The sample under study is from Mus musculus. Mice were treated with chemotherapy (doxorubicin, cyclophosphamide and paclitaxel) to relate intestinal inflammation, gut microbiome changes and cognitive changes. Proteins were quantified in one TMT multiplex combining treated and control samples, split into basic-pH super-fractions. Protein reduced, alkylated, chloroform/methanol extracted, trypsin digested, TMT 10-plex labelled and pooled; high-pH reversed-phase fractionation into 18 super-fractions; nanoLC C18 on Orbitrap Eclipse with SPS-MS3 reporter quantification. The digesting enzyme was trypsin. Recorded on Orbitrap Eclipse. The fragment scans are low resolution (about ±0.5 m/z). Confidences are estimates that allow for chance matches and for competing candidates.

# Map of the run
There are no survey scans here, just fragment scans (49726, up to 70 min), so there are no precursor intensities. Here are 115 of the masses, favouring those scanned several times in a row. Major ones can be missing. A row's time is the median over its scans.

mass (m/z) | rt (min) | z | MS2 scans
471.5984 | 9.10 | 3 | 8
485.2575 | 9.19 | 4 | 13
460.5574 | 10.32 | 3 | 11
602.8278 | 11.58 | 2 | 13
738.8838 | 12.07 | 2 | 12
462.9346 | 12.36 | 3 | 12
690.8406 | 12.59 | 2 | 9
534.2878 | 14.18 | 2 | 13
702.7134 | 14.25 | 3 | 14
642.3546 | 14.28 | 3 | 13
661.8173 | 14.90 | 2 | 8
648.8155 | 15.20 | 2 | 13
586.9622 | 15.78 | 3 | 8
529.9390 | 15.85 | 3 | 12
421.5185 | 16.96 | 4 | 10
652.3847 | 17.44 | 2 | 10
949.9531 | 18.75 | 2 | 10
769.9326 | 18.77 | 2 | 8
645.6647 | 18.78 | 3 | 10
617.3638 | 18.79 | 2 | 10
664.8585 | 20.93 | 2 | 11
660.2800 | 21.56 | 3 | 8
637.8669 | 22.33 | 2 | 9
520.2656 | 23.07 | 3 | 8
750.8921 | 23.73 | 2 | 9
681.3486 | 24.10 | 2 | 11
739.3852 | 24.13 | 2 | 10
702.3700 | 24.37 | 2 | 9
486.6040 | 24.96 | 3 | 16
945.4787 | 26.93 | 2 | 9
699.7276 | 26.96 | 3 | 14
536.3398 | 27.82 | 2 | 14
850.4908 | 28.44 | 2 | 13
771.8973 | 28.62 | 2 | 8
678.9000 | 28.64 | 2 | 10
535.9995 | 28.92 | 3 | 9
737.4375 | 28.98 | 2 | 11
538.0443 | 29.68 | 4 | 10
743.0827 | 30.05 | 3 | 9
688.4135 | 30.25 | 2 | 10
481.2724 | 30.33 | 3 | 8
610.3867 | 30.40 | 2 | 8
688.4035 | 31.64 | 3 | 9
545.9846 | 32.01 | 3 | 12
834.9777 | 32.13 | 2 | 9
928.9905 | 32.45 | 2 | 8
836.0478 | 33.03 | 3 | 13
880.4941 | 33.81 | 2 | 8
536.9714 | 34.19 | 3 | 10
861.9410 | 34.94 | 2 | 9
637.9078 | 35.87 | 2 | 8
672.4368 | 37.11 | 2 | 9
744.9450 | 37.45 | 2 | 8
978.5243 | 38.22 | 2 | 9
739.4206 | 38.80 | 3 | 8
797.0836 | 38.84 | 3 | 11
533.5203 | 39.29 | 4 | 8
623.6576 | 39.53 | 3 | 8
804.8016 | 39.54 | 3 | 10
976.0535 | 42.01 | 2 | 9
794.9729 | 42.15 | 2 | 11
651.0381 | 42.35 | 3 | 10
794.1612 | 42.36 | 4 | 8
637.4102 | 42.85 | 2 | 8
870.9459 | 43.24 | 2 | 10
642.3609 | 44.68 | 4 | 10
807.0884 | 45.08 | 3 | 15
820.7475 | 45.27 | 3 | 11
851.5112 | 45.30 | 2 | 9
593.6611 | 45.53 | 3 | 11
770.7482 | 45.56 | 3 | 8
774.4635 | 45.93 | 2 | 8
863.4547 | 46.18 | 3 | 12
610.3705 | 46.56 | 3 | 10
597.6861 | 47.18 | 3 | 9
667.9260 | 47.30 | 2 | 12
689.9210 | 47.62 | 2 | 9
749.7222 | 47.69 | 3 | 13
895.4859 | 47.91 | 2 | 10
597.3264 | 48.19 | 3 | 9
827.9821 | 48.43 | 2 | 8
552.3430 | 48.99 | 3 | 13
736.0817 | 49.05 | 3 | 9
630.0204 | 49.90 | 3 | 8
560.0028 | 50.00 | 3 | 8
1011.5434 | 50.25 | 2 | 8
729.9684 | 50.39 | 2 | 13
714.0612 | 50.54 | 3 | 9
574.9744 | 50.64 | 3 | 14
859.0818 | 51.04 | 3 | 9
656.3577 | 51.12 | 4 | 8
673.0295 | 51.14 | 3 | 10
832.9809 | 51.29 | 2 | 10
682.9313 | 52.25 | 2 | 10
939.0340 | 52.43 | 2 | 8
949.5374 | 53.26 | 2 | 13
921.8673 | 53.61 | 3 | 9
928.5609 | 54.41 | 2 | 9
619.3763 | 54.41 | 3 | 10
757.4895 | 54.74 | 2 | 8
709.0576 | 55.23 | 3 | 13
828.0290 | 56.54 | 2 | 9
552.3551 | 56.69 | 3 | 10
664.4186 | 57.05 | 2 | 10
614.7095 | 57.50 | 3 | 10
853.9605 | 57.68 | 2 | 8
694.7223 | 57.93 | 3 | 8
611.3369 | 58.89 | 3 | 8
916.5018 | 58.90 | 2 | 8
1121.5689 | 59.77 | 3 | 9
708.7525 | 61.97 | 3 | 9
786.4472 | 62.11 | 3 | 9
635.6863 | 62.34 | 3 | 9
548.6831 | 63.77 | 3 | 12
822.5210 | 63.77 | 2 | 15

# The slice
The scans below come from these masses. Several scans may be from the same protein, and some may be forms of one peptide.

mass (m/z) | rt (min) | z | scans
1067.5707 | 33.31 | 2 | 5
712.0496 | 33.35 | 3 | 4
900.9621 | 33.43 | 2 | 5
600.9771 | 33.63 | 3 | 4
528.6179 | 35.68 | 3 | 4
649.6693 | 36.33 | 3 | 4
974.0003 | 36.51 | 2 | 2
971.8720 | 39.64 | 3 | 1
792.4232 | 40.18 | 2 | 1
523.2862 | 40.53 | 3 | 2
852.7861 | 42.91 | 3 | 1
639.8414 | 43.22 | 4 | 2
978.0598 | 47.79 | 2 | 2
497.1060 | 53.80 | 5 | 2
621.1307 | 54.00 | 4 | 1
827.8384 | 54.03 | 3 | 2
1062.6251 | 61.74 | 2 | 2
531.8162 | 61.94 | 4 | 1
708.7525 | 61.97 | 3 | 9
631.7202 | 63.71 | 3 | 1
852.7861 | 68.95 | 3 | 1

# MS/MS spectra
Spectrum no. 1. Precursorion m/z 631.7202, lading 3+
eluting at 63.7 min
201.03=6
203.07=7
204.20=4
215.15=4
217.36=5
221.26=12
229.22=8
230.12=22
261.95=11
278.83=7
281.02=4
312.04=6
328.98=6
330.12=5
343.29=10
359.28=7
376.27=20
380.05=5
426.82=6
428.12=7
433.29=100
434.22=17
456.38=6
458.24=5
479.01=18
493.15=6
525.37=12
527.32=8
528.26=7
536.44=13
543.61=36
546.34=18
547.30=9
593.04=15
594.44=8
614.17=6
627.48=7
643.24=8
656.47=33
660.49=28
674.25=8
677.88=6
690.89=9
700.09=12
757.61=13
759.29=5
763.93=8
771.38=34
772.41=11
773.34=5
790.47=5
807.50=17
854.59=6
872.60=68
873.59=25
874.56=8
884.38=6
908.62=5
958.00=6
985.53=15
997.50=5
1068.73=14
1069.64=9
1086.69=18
Assignment: [TMT6plex]-ILSITDLTFNLGK[TMT6plex]
Match probability: 99%
Labelled peaks:
y(2)	433.29
b(6)	872.60
b(8) 2+	543.61
b(4)	656.47
y(4)	660.49
b(6) M+1	873.59
y(1)	376.27
b(8)	1086.69
y(3)	546.34
y(2) M+1	434.22
y(5)	807.50
b(7)	985.53
b(5)	757.61
b(3)-H2O	525.37
b(1)	343.29
b(10) 2+	674.25
y(1)-NH3	359.28
b(6)-H2O	854.59
b(2)	456.38
y(6)	908.62
y(5)-NH3	790.47
y(2) 2+	217.36

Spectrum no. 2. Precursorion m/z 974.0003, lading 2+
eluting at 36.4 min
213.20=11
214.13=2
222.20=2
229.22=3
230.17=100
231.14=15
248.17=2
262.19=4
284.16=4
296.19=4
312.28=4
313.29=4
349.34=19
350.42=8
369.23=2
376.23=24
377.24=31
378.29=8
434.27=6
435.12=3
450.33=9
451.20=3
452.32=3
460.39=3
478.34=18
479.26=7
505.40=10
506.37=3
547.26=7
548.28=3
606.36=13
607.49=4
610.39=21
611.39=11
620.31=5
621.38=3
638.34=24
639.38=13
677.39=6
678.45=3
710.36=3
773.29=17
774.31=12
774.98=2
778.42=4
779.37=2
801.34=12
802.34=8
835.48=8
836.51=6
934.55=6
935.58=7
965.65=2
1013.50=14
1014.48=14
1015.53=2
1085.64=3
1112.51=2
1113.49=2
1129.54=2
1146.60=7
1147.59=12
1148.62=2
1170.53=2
Assignment: [TMT6plex]-FTC[Carbamidomethyl]YPDVGTATEK[TMT6plex]
Match probability: 99%
Labelled peaks:
b(1)	377.24
b(3)	638.34
y(1)	376.23
a(3)	610.39
a(1)	349.34
b(2)	478.34
b(6)	1013.50
y(3)	606.36
b(3) M+1	639.38
b(4)	801.34
y(2)	505.40
a(2)	450.33
b(1) M+1	378.29
y(6)	835.48
b(2) M+1	479.26
y(9)	1146.60
y(7)	934.55
y(4)	677.39
b(3)-H2O	620.31
y(5)	778.42
y(3) M+1	607.49
b(2)-H2O	460.39
b(3)-H2O M+1	621.38
y(2) M+1	506.37
y(5) M+1	779.37
b(7)	1112.51

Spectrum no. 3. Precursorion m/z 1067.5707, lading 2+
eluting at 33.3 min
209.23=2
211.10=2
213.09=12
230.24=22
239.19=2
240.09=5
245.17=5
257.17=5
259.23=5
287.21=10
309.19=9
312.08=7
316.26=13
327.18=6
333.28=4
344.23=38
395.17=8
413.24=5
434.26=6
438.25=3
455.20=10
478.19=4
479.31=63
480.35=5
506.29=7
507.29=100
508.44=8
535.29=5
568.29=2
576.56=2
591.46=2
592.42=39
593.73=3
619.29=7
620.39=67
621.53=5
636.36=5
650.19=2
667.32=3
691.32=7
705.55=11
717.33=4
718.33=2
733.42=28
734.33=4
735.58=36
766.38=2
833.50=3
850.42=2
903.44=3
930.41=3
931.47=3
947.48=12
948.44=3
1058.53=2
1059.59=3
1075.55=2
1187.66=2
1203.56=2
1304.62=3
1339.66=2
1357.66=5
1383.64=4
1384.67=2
Assignment: [TMT6plex]-GGYIIPTQQPDVTTTASR
Match probability: 99%
Labelled peaks:
b(3)	507.29
b(4)	620.39
a(3)	479.31
a(4)	592.42
b(2)	344.23
y(7)	735.58
b(5)	733.42
a(2)	316.26
y(9)	947.48
a(5)	705.55
b(1)	287.21
b(3) M+1	508.44
y(6)-NH3	619.29
b(2)-NH3	327.18
y(4)	434.26
y(2)-NH3	245.17
b(4) M+1	621.53
y(6)	636.36
a(1)	259.23
y(5)	535.29
y(3)	333.28
y(13)-H2O	1383.64
b(5) M+1	734.33
y(7)-H2O	717.33
b(7)	931.47
y(8)-NH3	833.50
y(12)	1304.62
y(9) M+1	948.44
b(8)	1059.59
y(9)-NH3	930.41
y(10)	1075.55
y(8)	850.42
b(9)	1187.66

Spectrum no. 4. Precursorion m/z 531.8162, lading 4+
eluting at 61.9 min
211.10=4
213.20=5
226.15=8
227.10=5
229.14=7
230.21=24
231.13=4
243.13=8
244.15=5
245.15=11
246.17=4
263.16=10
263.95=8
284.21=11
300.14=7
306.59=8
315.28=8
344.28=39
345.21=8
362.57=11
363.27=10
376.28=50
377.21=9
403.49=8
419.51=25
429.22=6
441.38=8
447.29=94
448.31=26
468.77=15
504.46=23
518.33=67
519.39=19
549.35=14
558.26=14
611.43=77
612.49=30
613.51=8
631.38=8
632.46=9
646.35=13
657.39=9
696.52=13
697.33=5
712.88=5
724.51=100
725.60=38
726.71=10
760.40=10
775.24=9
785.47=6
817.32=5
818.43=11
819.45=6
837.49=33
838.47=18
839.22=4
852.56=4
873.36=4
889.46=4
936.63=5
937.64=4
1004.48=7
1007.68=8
Assignment: [TMT6plex]-NPLGLIVALDENQAAK[TMT6plex]
Match probability: 99%
Labelled peaks:
b(5)	724.51
y(2)	447.29
b(4)	611.43
y(3)	518.33
y(1)	376.28
b(1)	344.28
b(5) M+1	725.60
b(6)	837.49
b(4) M+1	612.49
y(2) M+1	448.31
b(6) 2+	419.51
b(8) 2+	504.46
y(3) M+1	519.39
b(6) M+1	838.47
b(7) 2+	468.77
y(4)	646.35
y(5)	760.40
y(1) M+1	377.21
b(2)	441.38
b(8)	1007.68
y(7)	1004.48
b(7)	936.63
y(6)	889.46
b(7) M+1	937.64

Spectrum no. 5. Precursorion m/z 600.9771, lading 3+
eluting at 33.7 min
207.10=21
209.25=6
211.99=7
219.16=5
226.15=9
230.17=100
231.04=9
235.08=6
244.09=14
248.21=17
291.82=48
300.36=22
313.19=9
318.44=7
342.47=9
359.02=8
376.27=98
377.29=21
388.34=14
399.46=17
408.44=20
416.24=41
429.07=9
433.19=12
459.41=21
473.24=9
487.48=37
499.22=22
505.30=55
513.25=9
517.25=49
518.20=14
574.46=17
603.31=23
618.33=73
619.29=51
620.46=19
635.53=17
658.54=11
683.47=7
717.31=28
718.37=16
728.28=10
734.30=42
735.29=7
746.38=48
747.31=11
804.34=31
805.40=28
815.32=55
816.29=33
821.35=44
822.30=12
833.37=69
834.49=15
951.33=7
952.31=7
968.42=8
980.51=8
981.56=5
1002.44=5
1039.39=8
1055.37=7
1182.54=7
Assignment: [TMT6plex]-WTTQSFSDNEK[TMT6plex]
Match probability: 99%
Labelled peaks:
y(1)	376.27
b(3)	618.33
b(5)	833.37
y(2)	505.30
y(3)	619.29
b(2)	517.25
b(4)	746.38
y(5)	821.35
y(4)	734.30
b(1)	416.24
y(4)-NH3	717.31
b(2)-H2O	499.22
y(1) M+1	377.29
y(3) M+1	620.46
y(4)-NH3 M+1	718.37
b(5) M+1	834.49
b(2) M+1	518.20
y(5) M+1	822.30
b(4) M+1	747.31
b(4)-H2O	728.28
b(6)	980.51
y(6)	968.42
y(6)-NH3	951.33
y(4) M+1	735.29
y(7)	1055.37
b(8)	1182.54
b(6) M+1	981.56

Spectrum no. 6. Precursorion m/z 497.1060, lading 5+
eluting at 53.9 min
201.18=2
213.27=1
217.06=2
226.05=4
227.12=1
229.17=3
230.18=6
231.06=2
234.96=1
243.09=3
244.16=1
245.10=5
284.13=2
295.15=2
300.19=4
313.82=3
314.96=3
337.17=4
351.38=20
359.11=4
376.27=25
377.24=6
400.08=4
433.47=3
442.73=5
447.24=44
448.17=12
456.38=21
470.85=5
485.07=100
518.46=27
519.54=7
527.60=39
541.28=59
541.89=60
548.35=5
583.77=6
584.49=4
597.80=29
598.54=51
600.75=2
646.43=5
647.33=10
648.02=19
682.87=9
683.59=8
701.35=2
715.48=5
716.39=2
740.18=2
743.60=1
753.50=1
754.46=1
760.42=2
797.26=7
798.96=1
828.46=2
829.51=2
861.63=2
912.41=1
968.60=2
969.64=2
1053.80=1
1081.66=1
Relative to scan 4, this peptide measures about 357.26 Da heavier. Recurring here: scan 4's y(1), y(2), y(3), y(4) and y(5). Moved by the same mass, divided by the ion's charge: that scan's b(4) to 968.60 (b(5) here), b(6) 2+ to 597.80 (b(7) 2+ here), b(7) 2+ to 647.33 (b(8) 2+ here), b(8) 2+ to 682.87 (b(9) 2+ here).
Assignment: [TMT6plex]-K[TMT6plex]NPLGLIVALDENQAAK[TMT6plex]
Match probability: 99%
Labelled peaks:
b(5) 2+	485.07
b(6) 2+	541.28
y(2)	447.24
b(7) 2+	597.80
y(3)	518.46
y(1)	376.27
b(4) 2+	456.38
b(2) 2+	351.38
y(2) M+1	448.17
b(8) 2+	647.33
b(9) 2+	682.87
b(11) 2+	797.26
y(3) M+1	519.54
y(1) M+1	377.24
y(4)	646.43
y(5)	760.42
b(5)	968.60

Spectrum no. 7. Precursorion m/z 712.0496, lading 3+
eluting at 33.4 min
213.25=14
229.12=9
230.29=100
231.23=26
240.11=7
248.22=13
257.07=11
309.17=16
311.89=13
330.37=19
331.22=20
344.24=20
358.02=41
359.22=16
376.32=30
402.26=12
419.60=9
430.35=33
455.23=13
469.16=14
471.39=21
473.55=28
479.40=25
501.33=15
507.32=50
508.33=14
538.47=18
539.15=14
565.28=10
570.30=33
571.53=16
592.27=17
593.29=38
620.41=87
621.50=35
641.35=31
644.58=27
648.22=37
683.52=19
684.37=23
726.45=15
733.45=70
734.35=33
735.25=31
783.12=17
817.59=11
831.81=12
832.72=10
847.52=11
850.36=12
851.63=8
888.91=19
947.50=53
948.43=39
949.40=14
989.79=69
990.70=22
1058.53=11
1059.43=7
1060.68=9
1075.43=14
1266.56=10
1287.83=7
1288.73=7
The same neutral mass as scan 3, in a different charge state and at about the same time. Shared peaks include that scan's b(2), b(3), b(4), b(5), y(8), y(9) and y(10).
Assignment: [TMT6plex]-GGYIIPTQQPDVTTTASR
Match probability: 90%
Labelled peaks:
b(4)	620.41
b(5)	733.45
y(9)	947.50
b(3)	507.32
y(9) M+1	948.43
b(4) M+1	621.50
b(5) M+1	734.35
b(2)	344.24
y(10) 2+	538.47
b(3) M+1	508.33
y(10)	1075.43
y(8)	850.36
y(10)-NH3	1058.53
y(10)-NH3 M+1	1059.43
y(12)-NH3 M+1	1288.73
y(12)-NH3	1287.83

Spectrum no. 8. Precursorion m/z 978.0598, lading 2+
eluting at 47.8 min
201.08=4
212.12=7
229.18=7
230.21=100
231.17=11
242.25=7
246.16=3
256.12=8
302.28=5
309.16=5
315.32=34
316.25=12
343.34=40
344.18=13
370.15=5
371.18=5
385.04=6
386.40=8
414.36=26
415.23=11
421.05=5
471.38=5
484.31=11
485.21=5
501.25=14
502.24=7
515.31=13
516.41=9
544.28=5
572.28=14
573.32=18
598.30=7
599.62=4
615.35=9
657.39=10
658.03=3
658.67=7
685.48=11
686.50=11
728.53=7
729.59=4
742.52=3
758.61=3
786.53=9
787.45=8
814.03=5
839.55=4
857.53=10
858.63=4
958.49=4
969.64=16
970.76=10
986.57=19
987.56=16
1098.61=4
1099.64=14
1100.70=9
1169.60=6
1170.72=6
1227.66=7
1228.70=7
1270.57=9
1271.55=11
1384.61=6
Assignment: [TMT6plex]-LATGITAELQLNPASAR
Match probability: 99%
Labelled peaks:
b(1)	343.34
a(1)	315.32
b(2)	414.36
b(8)	986.57
b(9)	1099.64
y(5)	501.25
b(4)	572.28
b(3)	515.31
b(5)	685.48
y(5)-NH3	484.31
a(5)	657.39
b(7)	857.53
y(12)	1270.57
b(6)	786.53
b(9) M+1	1100.70
y(6)	615.35
a(2)	386.40
y(6)-NH3	598.30
y(2)-NH3	229.18
b(10)	1227.66
y(7)	728.53
y(11)	1169.60
y(11) M+1	1170.72
a(4)	544.28
a(8)	958.49
y(10)	1098.61
b(7)-H2O	839.55
y(7) M+1	729.59
b(7) M+1	858.63
y(2)	246.16
a(6)	758.61

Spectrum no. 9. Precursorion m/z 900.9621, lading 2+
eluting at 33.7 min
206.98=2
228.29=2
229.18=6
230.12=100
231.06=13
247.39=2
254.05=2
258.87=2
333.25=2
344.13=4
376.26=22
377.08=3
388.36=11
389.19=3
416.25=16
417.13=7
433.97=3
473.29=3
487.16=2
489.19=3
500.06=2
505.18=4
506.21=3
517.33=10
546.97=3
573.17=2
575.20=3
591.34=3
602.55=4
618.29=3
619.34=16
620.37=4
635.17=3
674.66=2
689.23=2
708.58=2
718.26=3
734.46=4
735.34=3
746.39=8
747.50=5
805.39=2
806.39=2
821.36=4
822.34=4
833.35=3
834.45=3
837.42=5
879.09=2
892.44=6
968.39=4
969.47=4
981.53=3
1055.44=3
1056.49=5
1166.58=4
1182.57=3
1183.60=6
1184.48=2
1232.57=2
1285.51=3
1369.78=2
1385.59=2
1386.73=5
Same neutral mass as scan 5, in a different charge state and at about the same time. Shared peaks include that scan's b(8), y(1), y(2), y(3), y(4), y(5), y(6) and y(7).
Assignment: [TMT6plex]-WTTQSFSDNEK[TMT6plex]
Match probability: 99%
Labelled peaks:
y(1)	376.26
y(3)	619.34
b(1)	416.25
a(1)	388.36
b(2)	517.33
b(4)	746.39
y(8)	1183.60
b(4) M+1	747.50
y(4)	734.46
y(6)	968.39
y(2)	505.18
y(3) M+1	620.37
y(5)	821.36
y(8)-NH3	1166.58
b(5)	833.35
y(1) M+1	377.08
b(8)	1182.57
y(7)	1055.44
b(3)	618.29
y(8) M+1	1184.48
y(10)	1385.59
a(5)	805.39

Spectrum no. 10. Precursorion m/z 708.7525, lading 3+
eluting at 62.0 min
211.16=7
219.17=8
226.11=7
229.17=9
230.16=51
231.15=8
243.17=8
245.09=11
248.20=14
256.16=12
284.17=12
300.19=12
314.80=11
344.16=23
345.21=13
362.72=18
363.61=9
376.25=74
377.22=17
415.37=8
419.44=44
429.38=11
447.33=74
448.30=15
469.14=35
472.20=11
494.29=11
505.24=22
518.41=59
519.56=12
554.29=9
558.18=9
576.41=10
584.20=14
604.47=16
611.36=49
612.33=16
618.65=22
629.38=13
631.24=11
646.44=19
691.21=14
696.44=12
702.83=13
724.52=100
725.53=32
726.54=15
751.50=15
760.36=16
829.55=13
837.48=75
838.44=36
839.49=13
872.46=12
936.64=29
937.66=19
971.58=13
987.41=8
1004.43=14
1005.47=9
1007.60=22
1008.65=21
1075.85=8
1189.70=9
The same neutral mass as scan 4, in a different charge state and at about the same time. The peaks in common include that scan's b(7), b(8), y(1), y(2), y(3), y(4), y(5) and y(7).
Assignment: [TMT6plex]-NPLGLIVALDENQAAK[TMT6plex]
Match probability: 99%
Labelled peaks:
b(5)	724.52
b(6)	837.48
y(1)	376.25
y(2)	447.33
y(3)	518.41
b(4)	611.36
b(6) 2+	419.44
b(6) M+1	838.44
b(5) M+1	725.53
b(7)	936.64
b(1)	344.16
b(10) 2+	618.65
b(8)	1007.60
b(7) M+1	937.66
y(4)	646.44
y(1) M+1	377.22
y(5)	760.36
b(4) M+1	612.33
y(2) M+1	448.30
y(7)	1004.43
y(4)-NH3	629.38
precursor-H2O 3+	702.83
a(5)	696.44
y(3) M+1	519.56
y(6)-NH3	872.46
y(7) M+1	1005.47
b(3)	554.29

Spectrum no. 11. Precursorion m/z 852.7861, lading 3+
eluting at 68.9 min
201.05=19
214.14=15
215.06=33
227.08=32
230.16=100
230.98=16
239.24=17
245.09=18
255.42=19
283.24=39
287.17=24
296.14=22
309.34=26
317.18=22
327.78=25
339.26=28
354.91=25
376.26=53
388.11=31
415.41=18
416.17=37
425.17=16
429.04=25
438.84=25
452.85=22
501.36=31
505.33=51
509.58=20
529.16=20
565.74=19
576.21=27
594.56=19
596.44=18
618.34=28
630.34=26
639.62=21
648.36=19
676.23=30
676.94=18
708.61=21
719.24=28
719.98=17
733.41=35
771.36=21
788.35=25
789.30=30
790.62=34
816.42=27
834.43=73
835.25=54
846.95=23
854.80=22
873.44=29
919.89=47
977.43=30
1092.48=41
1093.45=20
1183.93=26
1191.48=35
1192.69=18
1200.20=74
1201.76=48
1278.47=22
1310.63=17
Assignment: [TMT6plex]-GELFWDDGESK[TMT6plex]DTIEK[TMT6plex]
Match probability: 99%
Labelled peaks:
y(5)	834.43
y(1)	376.26
y(2)	505.33
b(12) 2+	919.89
b(7)	1092.48
b(2)	416.17
y(9) 2+	733.41
y(6)	1191.48
y(10) 2+	790.62
a(3)	501.36
a(2)	388.11
b(6)	977.43
b(4)	676.23
y(3)	618.34
y(5)-H2O	816.42
b(1)	287.17
precursor-H2O 3+	846.95
b(9)	1278.47
b(3)	529.16
b(7) M+1	1093.45
a(4)	648.36
y(6) 2+	596.44
y(13) 3+	676.94

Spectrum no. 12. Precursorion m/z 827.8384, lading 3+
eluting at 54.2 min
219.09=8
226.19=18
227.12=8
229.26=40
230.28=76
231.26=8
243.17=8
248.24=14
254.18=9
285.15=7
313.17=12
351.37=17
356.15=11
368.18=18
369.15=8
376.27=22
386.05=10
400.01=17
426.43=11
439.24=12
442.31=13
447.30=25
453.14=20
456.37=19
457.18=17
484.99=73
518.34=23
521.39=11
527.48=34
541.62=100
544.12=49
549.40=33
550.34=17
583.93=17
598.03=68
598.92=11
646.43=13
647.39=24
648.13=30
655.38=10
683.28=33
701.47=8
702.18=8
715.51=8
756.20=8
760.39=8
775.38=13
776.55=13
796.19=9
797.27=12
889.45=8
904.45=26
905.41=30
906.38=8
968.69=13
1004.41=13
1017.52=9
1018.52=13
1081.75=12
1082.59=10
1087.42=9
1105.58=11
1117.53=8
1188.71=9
Same neutral mass as scan 6, at another charge and at about the same time. Recurring here: that scan's b(8) 2+, b(9) 2+, b(11) 2+, y(1), y(2), y(3), y(4) and y(5).
Assignment: [TMT6plex]-K[TMT6plex]NPLGLIVALDENQAAK[TMT6plex]
Match probability: 99%
Labelled peaks:
b(6) 2+	541.62
b(5) 2+	484.99
b(7) 2+	598.03
b(9) 2+	683.28
y(2)	447.30
b(8) 2+	647.39
y(3)	518.34
y(1)	376.27
b(4) 2+	456.37
b(2) 2+	351.37
b(3) 2+	400.01
b(15) 2+	1018.52
y(4)	646.43
y(7)	1004.41
b(5)	968.69
b(11) 2+	797.27
b(6)	1081.75
b(6) M+1	1082.59
y(9)	1188.71
y(5)	760.39
b(2)	701.47
y(8)	1117.53
y(6)	889.45

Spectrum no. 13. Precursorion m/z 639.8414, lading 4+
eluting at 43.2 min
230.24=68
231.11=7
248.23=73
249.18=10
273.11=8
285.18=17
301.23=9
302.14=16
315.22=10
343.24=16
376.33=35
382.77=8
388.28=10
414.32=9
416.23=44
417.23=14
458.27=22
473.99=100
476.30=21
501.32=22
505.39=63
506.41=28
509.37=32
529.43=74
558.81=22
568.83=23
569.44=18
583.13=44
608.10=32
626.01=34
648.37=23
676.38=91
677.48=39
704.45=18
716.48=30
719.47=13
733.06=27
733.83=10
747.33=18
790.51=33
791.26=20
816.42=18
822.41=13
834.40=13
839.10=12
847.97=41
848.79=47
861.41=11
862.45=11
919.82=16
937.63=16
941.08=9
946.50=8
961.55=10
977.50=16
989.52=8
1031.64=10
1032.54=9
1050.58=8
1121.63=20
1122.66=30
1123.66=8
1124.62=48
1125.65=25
Same neutral mass as scan 11, at another charge, but 26 min earlier. The peaks in common include scan 11's b(4), b(6), b(12) 2+, y(1), y(2), y(5), y(9) 2+ and y(10) 2+.
Assignment: [TMT6plex]-GELFWDDGESK[TMT6plex]DTIEK[TMT6plex]
Match probability: 99%
Labelled peaks:
b(4)	676.38
b(3)	529.43
y(2)	505.39
b(2)	416.23
y(11) 2+	847.97
b(4) M+1	677.48
y(1)	376.33
y(10) 2+	790.51
y(2) M+1	506.41
y(9) 2+	733.06
a(3)	501.32
y(8) 2+	704.45
y(5)-H2O	816.42
b(6)	977.50
b(12) 2+	919.82
b(2) M+1	417.23
y(4)	719.47
y(5)	834.40
y(11)-H2O 2+	839.10
b(5)	862.45
a(2)	388.28
y(12) 2+	941.08

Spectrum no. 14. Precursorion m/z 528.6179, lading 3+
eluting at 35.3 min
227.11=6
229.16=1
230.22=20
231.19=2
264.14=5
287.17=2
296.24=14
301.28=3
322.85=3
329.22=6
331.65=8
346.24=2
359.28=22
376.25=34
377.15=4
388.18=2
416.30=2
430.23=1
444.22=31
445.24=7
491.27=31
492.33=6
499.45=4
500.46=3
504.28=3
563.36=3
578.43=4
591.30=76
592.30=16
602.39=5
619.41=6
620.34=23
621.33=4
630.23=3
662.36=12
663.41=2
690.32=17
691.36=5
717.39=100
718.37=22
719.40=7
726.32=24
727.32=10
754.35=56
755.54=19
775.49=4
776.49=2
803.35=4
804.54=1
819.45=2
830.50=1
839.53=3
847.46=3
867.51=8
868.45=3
Assignment: [TMT6plex]-VDM[Oxidation]YLPEDK[TMT6plex]
Match probability: 99%
Labelled peaks:
y(4)	717.39
b(3)	591.30
b(4)	754.35
y(1)	376.25
y(2)	491.27
b(2)	444.22
a(4)	726.32
y(3)	620.34
y(4) M+1	718.37
y(4) 2+ or y(1)-NH3	359.28
b(4) M+1	755.54
b(3) M+1	592.30
b(3) 2+	296.24
b(5)	867.51
b(2) M+1	445.24
y(2) M+1	492.33
b(1)	329.22
y(3)-H2O	602.39
y(1) M+1	377.15
y(3) M+1	621.33
b(5) M+1	868.45
a(1)	301.28
a(3)	563.36
y(5)	830.50

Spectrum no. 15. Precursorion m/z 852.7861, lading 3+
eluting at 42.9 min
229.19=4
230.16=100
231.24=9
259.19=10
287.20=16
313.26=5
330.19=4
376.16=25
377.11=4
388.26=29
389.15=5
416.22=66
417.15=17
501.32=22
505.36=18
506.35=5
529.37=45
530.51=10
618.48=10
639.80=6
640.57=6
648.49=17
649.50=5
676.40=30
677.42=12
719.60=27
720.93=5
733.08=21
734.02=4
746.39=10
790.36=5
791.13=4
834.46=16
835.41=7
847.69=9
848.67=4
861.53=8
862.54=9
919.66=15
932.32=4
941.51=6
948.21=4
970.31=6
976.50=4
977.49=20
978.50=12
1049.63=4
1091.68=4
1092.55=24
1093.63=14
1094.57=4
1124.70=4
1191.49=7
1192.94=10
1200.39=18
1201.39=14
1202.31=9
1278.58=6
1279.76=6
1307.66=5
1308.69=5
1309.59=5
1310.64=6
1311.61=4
The same precursor as scan 11, but 26 min earlier. The peaks in common include scan 11's b(9), b(12) 2+, y(1), y(2), y(3), y(5), y(9) 2+ and y(10) 2+.
Assignment: [TMT6plex]-GELFWDDGESK[TMT6plex]DTIEK[TMT6plex]
Match probability: 99%
Labelled peaks:
b(2)	416.22
b(3)	529.37
b(4)	676.40
a(2)	388.26
y(4)	719.60
y(1)	376.16
b(7)	1092.55
a(3)	501.32
y(9) 2+	733.08
b(6)	977.49
y(2)	505.36
b(2) M+1	417.15
a(4)	648.49
b(1)	287.20
y(5)	834.46
b(12) 2+	919.66
b(7) M+1	1093.63
b(4) M+1	677.42
b(6) M+1	978.50
b(3) M+1	530.51
y(3)	618.48
a(1)	259.19
b(5)	862.54
y(5) M+1	835.41
b(9)	1278.58
b(9) M+1	1279.76
y(10) 2+	790.36
y(2) M+1	506.35
y(1) M+1	377.11

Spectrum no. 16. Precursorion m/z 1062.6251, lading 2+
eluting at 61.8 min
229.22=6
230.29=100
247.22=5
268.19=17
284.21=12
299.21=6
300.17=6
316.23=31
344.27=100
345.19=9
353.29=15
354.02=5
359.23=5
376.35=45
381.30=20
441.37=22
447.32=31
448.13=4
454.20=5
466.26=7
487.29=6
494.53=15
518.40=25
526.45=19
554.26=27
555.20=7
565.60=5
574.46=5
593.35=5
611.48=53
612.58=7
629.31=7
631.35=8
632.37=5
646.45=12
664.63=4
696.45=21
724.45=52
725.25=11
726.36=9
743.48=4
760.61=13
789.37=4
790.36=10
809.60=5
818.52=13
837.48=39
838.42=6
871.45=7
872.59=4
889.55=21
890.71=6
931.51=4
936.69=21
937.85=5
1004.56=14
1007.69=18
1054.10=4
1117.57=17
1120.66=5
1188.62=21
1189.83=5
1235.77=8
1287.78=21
The same neutral mass as scan 10, in a different charge state and at about the same time. Recurring here: that scan's b(7), b(8), y(1), y(2), y(3), y(4), y(5) and y(7).
Assignment: [TMT6plex]-NPLGLIVALDENQAAK[TMT6plex]
Match probability: 99%
Labelled peaks:
b(1)	344.27
b(4)	611.48
b(5)	724.45
y(1)	376.35
b(6)	837.48
a(1)	316.23
y(2)	447.32
b(3)	554.26
y(3)	518.40
b(2)	441.37
b(7)	936.69
a(5)	696.45
y(9)	1188.62
y(6)	889.55
y(10)	1287.78
a(3)	526.45
b(8)	1007.69
y(8)	1117.57
y(7)	1004.56
y(5)	760.61
y(4)	646.45
b(5) M+1	725.25
b(10)	1235.77
b(3) M+1	555.20
b(4) M+1	612.58
y(6)-H2O	871.45
b(6) M+1	838.42
y(6) M+1	890.71
b(7) M+1	937.85
b(9)	1120.66
a(6)	809.60
b(4)-H2O	593.35
y(1)-NH3	359.23
y(5)-NH3	743.48
y(2) M+1	448.13

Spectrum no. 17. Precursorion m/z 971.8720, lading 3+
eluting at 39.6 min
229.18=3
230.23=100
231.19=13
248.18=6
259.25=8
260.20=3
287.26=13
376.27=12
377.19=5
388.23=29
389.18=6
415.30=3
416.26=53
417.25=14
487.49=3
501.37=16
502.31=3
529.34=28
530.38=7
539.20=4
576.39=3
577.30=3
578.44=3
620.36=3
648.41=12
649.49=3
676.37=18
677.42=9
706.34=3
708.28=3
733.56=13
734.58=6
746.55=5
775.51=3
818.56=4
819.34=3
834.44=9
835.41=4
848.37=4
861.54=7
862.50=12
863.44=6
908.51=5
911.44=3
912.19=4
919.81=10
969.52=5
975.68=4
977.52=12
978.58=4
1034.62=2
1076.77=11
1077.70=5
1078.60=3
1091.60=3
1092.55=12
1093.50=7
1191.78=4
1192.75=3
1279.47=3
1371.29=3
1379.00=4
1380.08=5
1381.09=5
Relative to scan 13, the neutral mass is about 357.26 Da heavier. The peaks in common include scan 13's b(2), b(3), b(4), b(5), b(6), b(12) 2+ and y(1). Moved by the same mass: that scan's y(4) to 1076.77 (y(5) here), y(5) to 1191.78 (y(6) here).
Assignment: [TMT6plex]-GELFWDDGESK[TMT6plex]DTIEK[TMT6plex]K[TMT6plex]
Match probability: 99%
Labelled peaks:
b(2)	416.26
a(2)	388.23
b(3)	529.34
b(4)	676.37
a(3)	501.37
b(2) M+1	417.25
b(1)	287.26
y(2)	733.56
b(5)	862.50
b(7)	1092.55
b(6)	977.52
y(1)	376.27
a(4)	648.41
y(5)	1076.77
b(12) 2+	919.81
a(5)	834.44
b(4) M+1	677.42
a(1)	259.25
b(3) M+1	530.38
b(7) M+1	1093.50
b(5) M+1	863.44
y(2) M+1	734.58
y(5) M+1	1077.70
y(6)	1191.78
b(6) M+1	978.58
y(4)	975.68
y(8) 2+	818.56
y(6) M+1	1192.75

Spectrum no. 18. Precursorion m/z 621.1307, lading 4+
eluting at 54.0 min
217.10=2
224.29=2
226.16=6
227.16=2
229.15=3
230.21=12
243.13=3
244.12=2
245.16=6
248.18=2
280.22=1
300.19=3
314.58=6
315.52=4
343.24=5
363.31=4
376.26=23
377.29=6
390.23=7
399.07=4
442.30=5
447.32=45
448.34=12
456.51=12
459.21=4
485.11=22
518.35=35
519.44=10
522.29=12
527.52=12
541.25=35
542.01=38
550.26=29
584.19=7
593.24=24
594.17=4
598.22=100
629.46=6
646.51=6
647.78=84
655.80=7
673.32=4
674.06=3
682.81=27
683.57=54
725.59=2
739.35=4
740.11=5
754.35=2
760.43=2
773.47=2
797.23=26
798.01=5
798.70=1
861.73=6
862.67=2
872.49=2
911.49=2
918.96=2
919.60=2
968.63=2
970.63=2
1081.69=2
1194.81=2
Same neutral mass as scan 6, in a different charge state and at about the same time. Recurring here: that scan's b(8) 2+, b(9) 2+, b(11) 2+, y(1), y(2), y(3), y(4) and y(5).
Assignment: [TMT6plex]-K[TMT6plex]NPLGLIVALDENQAAK[TMT6plex]
Match probability: 99%
Labelled peaks:
b(7) 2+	598.22
b(8) 2+	647.78
y(2)	447.32
y(3)	518.35
b(6) 2+	541.25
y(8)-H2O 2+	550.26
b(9) 2+	682.81
b(11) 2+	797.23
y(1)	376.26
b(5) 2+	485.11
b(4) 2+	456.51
y(2) M+1	448.34
y(3) M+1	519.44
b(12) 2+	861.73
y(4)	646.51
y(1) M+1	377.29
y(4)-NH3	629.46
b(6)	1081.69
y(5)	760.43
b(5)	968.63
b(7)	1194.81

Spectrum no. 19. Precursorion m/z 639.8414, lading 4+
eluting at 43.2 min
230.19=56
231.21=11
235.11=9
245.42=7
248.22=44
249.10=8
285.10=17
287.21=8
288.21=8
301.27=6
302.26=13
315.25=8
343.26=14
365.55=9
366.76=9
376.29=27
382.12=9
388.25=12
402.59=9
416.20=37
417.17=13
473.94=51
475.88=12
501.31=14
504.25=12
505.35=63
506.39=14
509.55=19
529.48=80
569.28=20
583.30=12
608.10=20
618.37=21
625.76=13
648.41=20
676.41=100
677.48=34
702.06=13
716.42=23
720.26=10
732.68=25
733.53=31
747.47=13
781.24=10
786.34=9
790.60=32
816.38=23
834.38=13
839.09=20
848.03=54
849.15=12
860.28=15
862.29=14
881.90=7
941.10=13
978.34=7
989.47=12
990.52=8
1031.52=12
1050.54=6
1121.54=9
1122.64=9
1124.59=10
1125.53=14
The same precursor as scan 13 and at about the same time. Recurring here: that scan's b(3), b(4), y(1), y(2), y(5), y(10) 2+, y(11) 2+ and y(12) 2+.
Assignment: [TMT6plex]-GELFWDDGESK[TMT6plex]DTIEK[TMT6plex]
Match probability: 98%
Labelled peaks:
b(4)	676.41
b(3)	529.48
y(2)	505.35
y(11) 2+	848.03
b(2)	416.20
b(4) M+1	677.48
y(10) 2+	790.60
y(1)	376.29
y(3)	618.37
a(4)	648.41
y(11)-H2O 2+	839.09
y(2) M+1	506.39
a(3)	501.31
y(12) 2+	941.10
y(5)	834.38
b(2) M+1	417.17
a(2)	388.25
b(1)	287.21

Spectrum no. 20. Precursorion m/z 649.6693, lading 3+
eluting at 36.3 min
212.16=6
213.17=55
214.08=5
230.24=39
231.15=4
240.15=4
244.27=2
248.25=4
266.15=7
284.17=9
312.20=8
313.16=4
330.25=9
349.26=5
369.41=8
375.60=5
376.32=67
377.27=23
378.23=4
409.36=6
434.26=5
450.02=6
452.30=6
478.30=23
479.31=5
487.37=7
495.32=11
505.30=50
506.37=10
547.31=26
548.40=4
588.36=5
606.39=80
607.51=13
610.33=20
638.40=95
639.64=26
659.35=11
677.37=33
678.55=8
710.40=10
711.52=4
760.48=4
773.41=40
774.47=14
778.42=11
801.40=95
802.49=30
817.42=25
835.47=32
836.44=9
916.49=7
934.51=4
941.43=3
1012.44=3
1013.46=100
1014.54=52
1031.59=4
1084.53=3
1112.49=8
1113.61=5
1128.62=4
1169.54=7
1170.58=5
The same neutral mass as scan 2, in a different charge state and at about the same time. Recurring here: that scan's b(7), y(1), y(2), y(3), y(4), y(5), y(6) and y(7).
Assignment: [TMT6plex]-FTC[Carbamidomethyl]YPDVGTATEK[TMT6plex]
Match probability: 99%
Labelled peaks:
b(6)	1013.46
b(3)	638.40
b(4)	801.40
y(3)	606.39
y(1)	376.32
b(6) M+1	1014.54
y(2)	505.30
a(4)	773.41
y(4)	677.37
y(6)	835.47
b(4) M+1	802.49
b(2)	478.30
a(3)	610.33
y(3) M+1	607.51
y(5)	778.42
y(4)-H2O	659.35
y(2) M+1	506.37
y(6) M+1	836.44
b(7)	1112.49
y(4) M+1	678.55
b(8)	1169.54
y(2)-H2O	487.37
y(6)-H2O 2+	409.36
y(3)-H2O	588.36
b(7) M+1	1113.61
a(1)	349.26
b(2) M+1	479.31
b(8) M+1	1170.58
y(8)-H2O	1031.59
y(7)	934.51
y(9)-H2O	1128.62
y(5)-H2O	760.48

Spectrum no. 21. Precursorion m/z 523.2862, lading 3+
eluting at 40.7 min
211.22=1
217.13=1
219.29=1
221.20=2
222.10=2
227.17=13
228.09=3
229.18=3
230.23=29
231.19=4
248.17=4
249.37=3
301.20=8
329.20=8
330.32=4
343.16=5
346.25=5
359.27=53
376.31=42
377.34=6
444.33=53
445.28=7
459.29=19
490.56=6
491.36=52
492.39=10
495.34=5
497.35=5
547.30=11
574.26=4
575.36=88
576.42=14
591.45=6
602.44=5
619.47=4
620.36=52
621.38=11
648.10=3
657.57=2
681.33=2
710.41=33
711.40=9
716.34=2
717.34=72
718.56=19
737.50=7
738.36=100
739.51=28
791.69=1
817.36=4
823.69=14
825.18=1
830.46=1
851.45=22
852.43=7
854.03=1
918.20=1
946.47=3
Relative to scan 14, the neutral mass is about 16.00 Da lighter. The peaks in common include that scan's b(1), b(2), y(1), y(2), y(3), y(4) and y(5). Moved by the same mass: scan 14's b(3) to 575.36, b(4) to 738.36, b(5) to 851.45.
Assignment: [TMT6plex]-VDMYLPEDK[TMT6plex]
Match probability: 99%
Labelled peaks:
b(4)	738.36
b(3)	575.36
y(4)	717.34
b(2)	444.33
y(4) 2+	359.27
y(2)	491.36
y(3)	620.36
y(1)	376.31
b(4) M+1	739.51
b(5)	851.45
b(3) M+1	576.42
a(3)	547.30
y(3) M+1	621.38
y(2) M+1	492.39
b(1)	329.20
a(1)	301.20
b(2) M+1	445.28
b(5) M+1	852.43
y(1) M+1	377.34
y(3)-H2O	602.44
y(6) 2+	497.35
y(5)	830.46

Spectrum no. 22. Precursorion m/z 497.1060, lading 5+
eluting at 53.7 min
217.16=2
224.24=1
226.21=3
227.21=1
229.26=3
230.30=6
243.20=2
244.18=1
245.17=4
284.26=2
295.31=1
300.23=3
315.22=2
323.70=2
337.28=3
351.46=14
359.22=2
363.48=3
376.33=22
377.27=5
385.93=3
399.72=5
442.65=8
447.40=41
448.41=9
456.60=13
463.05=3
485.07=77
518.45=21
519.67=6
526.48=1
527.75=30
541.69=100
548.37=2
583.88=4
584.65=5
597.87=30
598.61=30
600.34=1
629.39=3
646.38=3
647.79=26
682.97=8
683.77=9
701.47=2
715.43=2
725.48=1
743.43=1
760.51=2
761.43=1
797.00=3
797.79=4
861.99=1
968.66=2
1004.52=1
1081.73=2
The same precursor as scan 6 and at about the same time. The peaks in common include that scan's b(8) 2+, b(9) 2+, b(11) 2+, y(1), y(2), y(3), y(4) and y(5).
Assignment: [TMT6plex]-K[TMT6plex]NPLGLIVALDENQAAK[TMT6plex]
Match probability: 99%
Labelled peaks:
b(6) 2+	541.69
b(5) 2+	485.07
y(2)	447.40
b(7) 2+	597.87
b(8) 2+	647.79
y(1)	376.33
y(3)	518.45
b(2) 2+	351.46
b(4) 2+	456.60
y(2) M+1	448.41
b(9) 2+	682.97
y(1) M+1	377.27
y(4)	646.38
y(4)-NH3	629.39
b(11) 2+	797.00
y(1)-NH3	359.22
y(5)	760.51
y(5) M+1	761.43

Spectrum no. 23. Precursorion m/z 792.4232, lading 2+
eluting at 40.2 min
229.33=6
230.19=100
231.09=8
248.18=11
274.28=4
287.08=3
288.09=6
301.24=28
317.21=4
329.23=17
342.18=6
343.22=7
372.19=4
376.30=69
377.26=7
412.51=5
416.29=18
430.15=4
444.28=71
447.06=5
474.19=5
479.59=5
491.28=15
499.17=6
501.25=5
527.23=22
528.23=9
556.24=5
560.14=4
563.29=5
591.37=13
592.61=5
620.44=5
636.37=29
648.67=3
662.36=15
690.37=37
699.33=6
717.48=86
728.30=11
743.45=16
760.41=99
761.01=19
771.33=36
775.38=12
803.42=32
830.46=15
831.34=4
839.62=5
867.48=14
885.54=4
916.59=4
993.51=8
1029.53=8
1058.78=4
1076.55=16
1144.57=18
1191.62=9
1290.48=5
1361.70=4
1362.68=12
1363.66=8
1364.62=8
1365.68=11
The same neutral mass as scan 14, at another charge, but 5 min later. Shared peaks include scan 14's b(2), b(3), b(5), y(1), y(2), y(3), y(4) and y(5).
Assignment: [TMT6plex]-VDM[Oxidation]YLPEDK[TMT6plex]
Match probability: 99%
Labelled peaks:
y(4)	717.48
b(2)	444.28
y(1)	376.30
a(1)	301.24
a(2)	416.29
b(1)	329.23
b(7)-NH3	1076.55
y(2)	491.28
y(5)	830.46
b(5)	867.48
b(3)	591.37
y(6)	993.51
y(1) M+1	377.26
y(4)-H2O	699.33
a(3)	563.29
y(3)	620.44
y(5) M+1	831.34

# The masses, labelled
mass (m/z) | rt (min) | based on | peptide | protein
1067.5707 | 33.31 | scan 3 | [TMT6plex]-GGYIIPTQQPDVTTTASR | Sis
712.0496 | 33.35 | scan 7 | [TMT6plex]-GGYIIPTQQPDVTTTASR | Sis
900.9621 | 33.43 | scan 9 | [TMT6plex]-WTTQSFSDNEK[TMT6plex] | Sis
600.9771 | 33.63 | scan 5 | [TMT6plex]-WTTQSFSDNEK[TMT6plex] | Sis
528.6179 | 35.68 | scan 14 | [TMT6plex]-VDM[Oxidation]YLPEDK[TMT6plex] | Sis
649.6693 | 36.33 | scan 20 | [TMT6plex]-FTC[Carbamidomethyl]YPDVGTATEK[TMT6plex] | Sis
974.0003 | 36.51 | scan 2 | [TMT6plex]-FTC[Carbamidomethyl]YPDVGTATEK[TMT6plex] | Sis
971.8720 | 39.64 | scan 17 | [TMT6plex]-GELFWDDGESK[TMT6plex]DTIEK[TMT6plex]K[TMT6plex] | Sis
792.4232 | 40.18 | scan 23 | [TMT6plex]-VDM[Oxidation]YLPEDK[TMT6plex] | Sis
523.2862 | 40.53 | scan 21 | [TMT6plex]-VDMYLPEDK[TMT6plex] | Sis
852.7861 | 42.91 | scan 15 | [TMT6plex]-GELFWDDGESK[TMT6plex]DTIEK[TMT6plex] | Sis
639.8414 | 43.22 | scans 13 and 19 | [TMT6plex]-GELFWDDGESK[TMT6plex]DTIEK[TMT6plex] | Sis
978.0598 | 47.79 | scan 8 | [TMT6plex]-LATGITAELQLNPASAR | Sis
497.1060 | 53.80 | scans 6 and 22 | [TMT6plex]-K[TMT6plex]NPLGLIVALDENQAAK[TMT6plex] | Sis
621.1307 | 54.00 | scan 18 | [TMT6plex]-K[TMT6plex]NPLGLIVALDENQAAK[TMT6plex] | Sis
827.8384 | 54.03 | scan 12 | [TMT6plex]-K[TMT6plex]NPLGLIVALDENQAAK[TMT6plex] | Sis
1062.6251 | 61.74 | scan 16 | [TMT6plex]-NPLGLIVALDENQAAK[TMT6plex] | Sis
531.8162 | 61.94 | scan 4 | [TMT6plex]-NPLGLIVALDENQAAK[TMT6plex] | Sis
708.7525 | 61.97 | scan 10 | [TMT6plex]-NPLGLIVALDENQAAK[TMT6plex] | Sis
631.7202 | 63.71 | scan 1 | [TMT6plex]-ILSITDLTFNLGK[TMT6plex] | Sis
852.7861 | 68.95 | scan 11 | [TMT6plex]-GELFWDDGESK[TMT6plex]DTIEK[TMT6plex] | Sis

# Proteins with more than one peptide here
- Scans 1, 2, 3, 4, 5, 6, 7, 8, 9, 10, 11, 12, 13, 14, 15, 16, 17, 18, 19, 20, 21, 22 and 23: 10 peptides of Sucrase-isomaltase, intestinal (Sis, F8VQM5). These scans cover residues 768-776, 783-834, 903-915, 921-944 and 982-998 of its 1818 residues.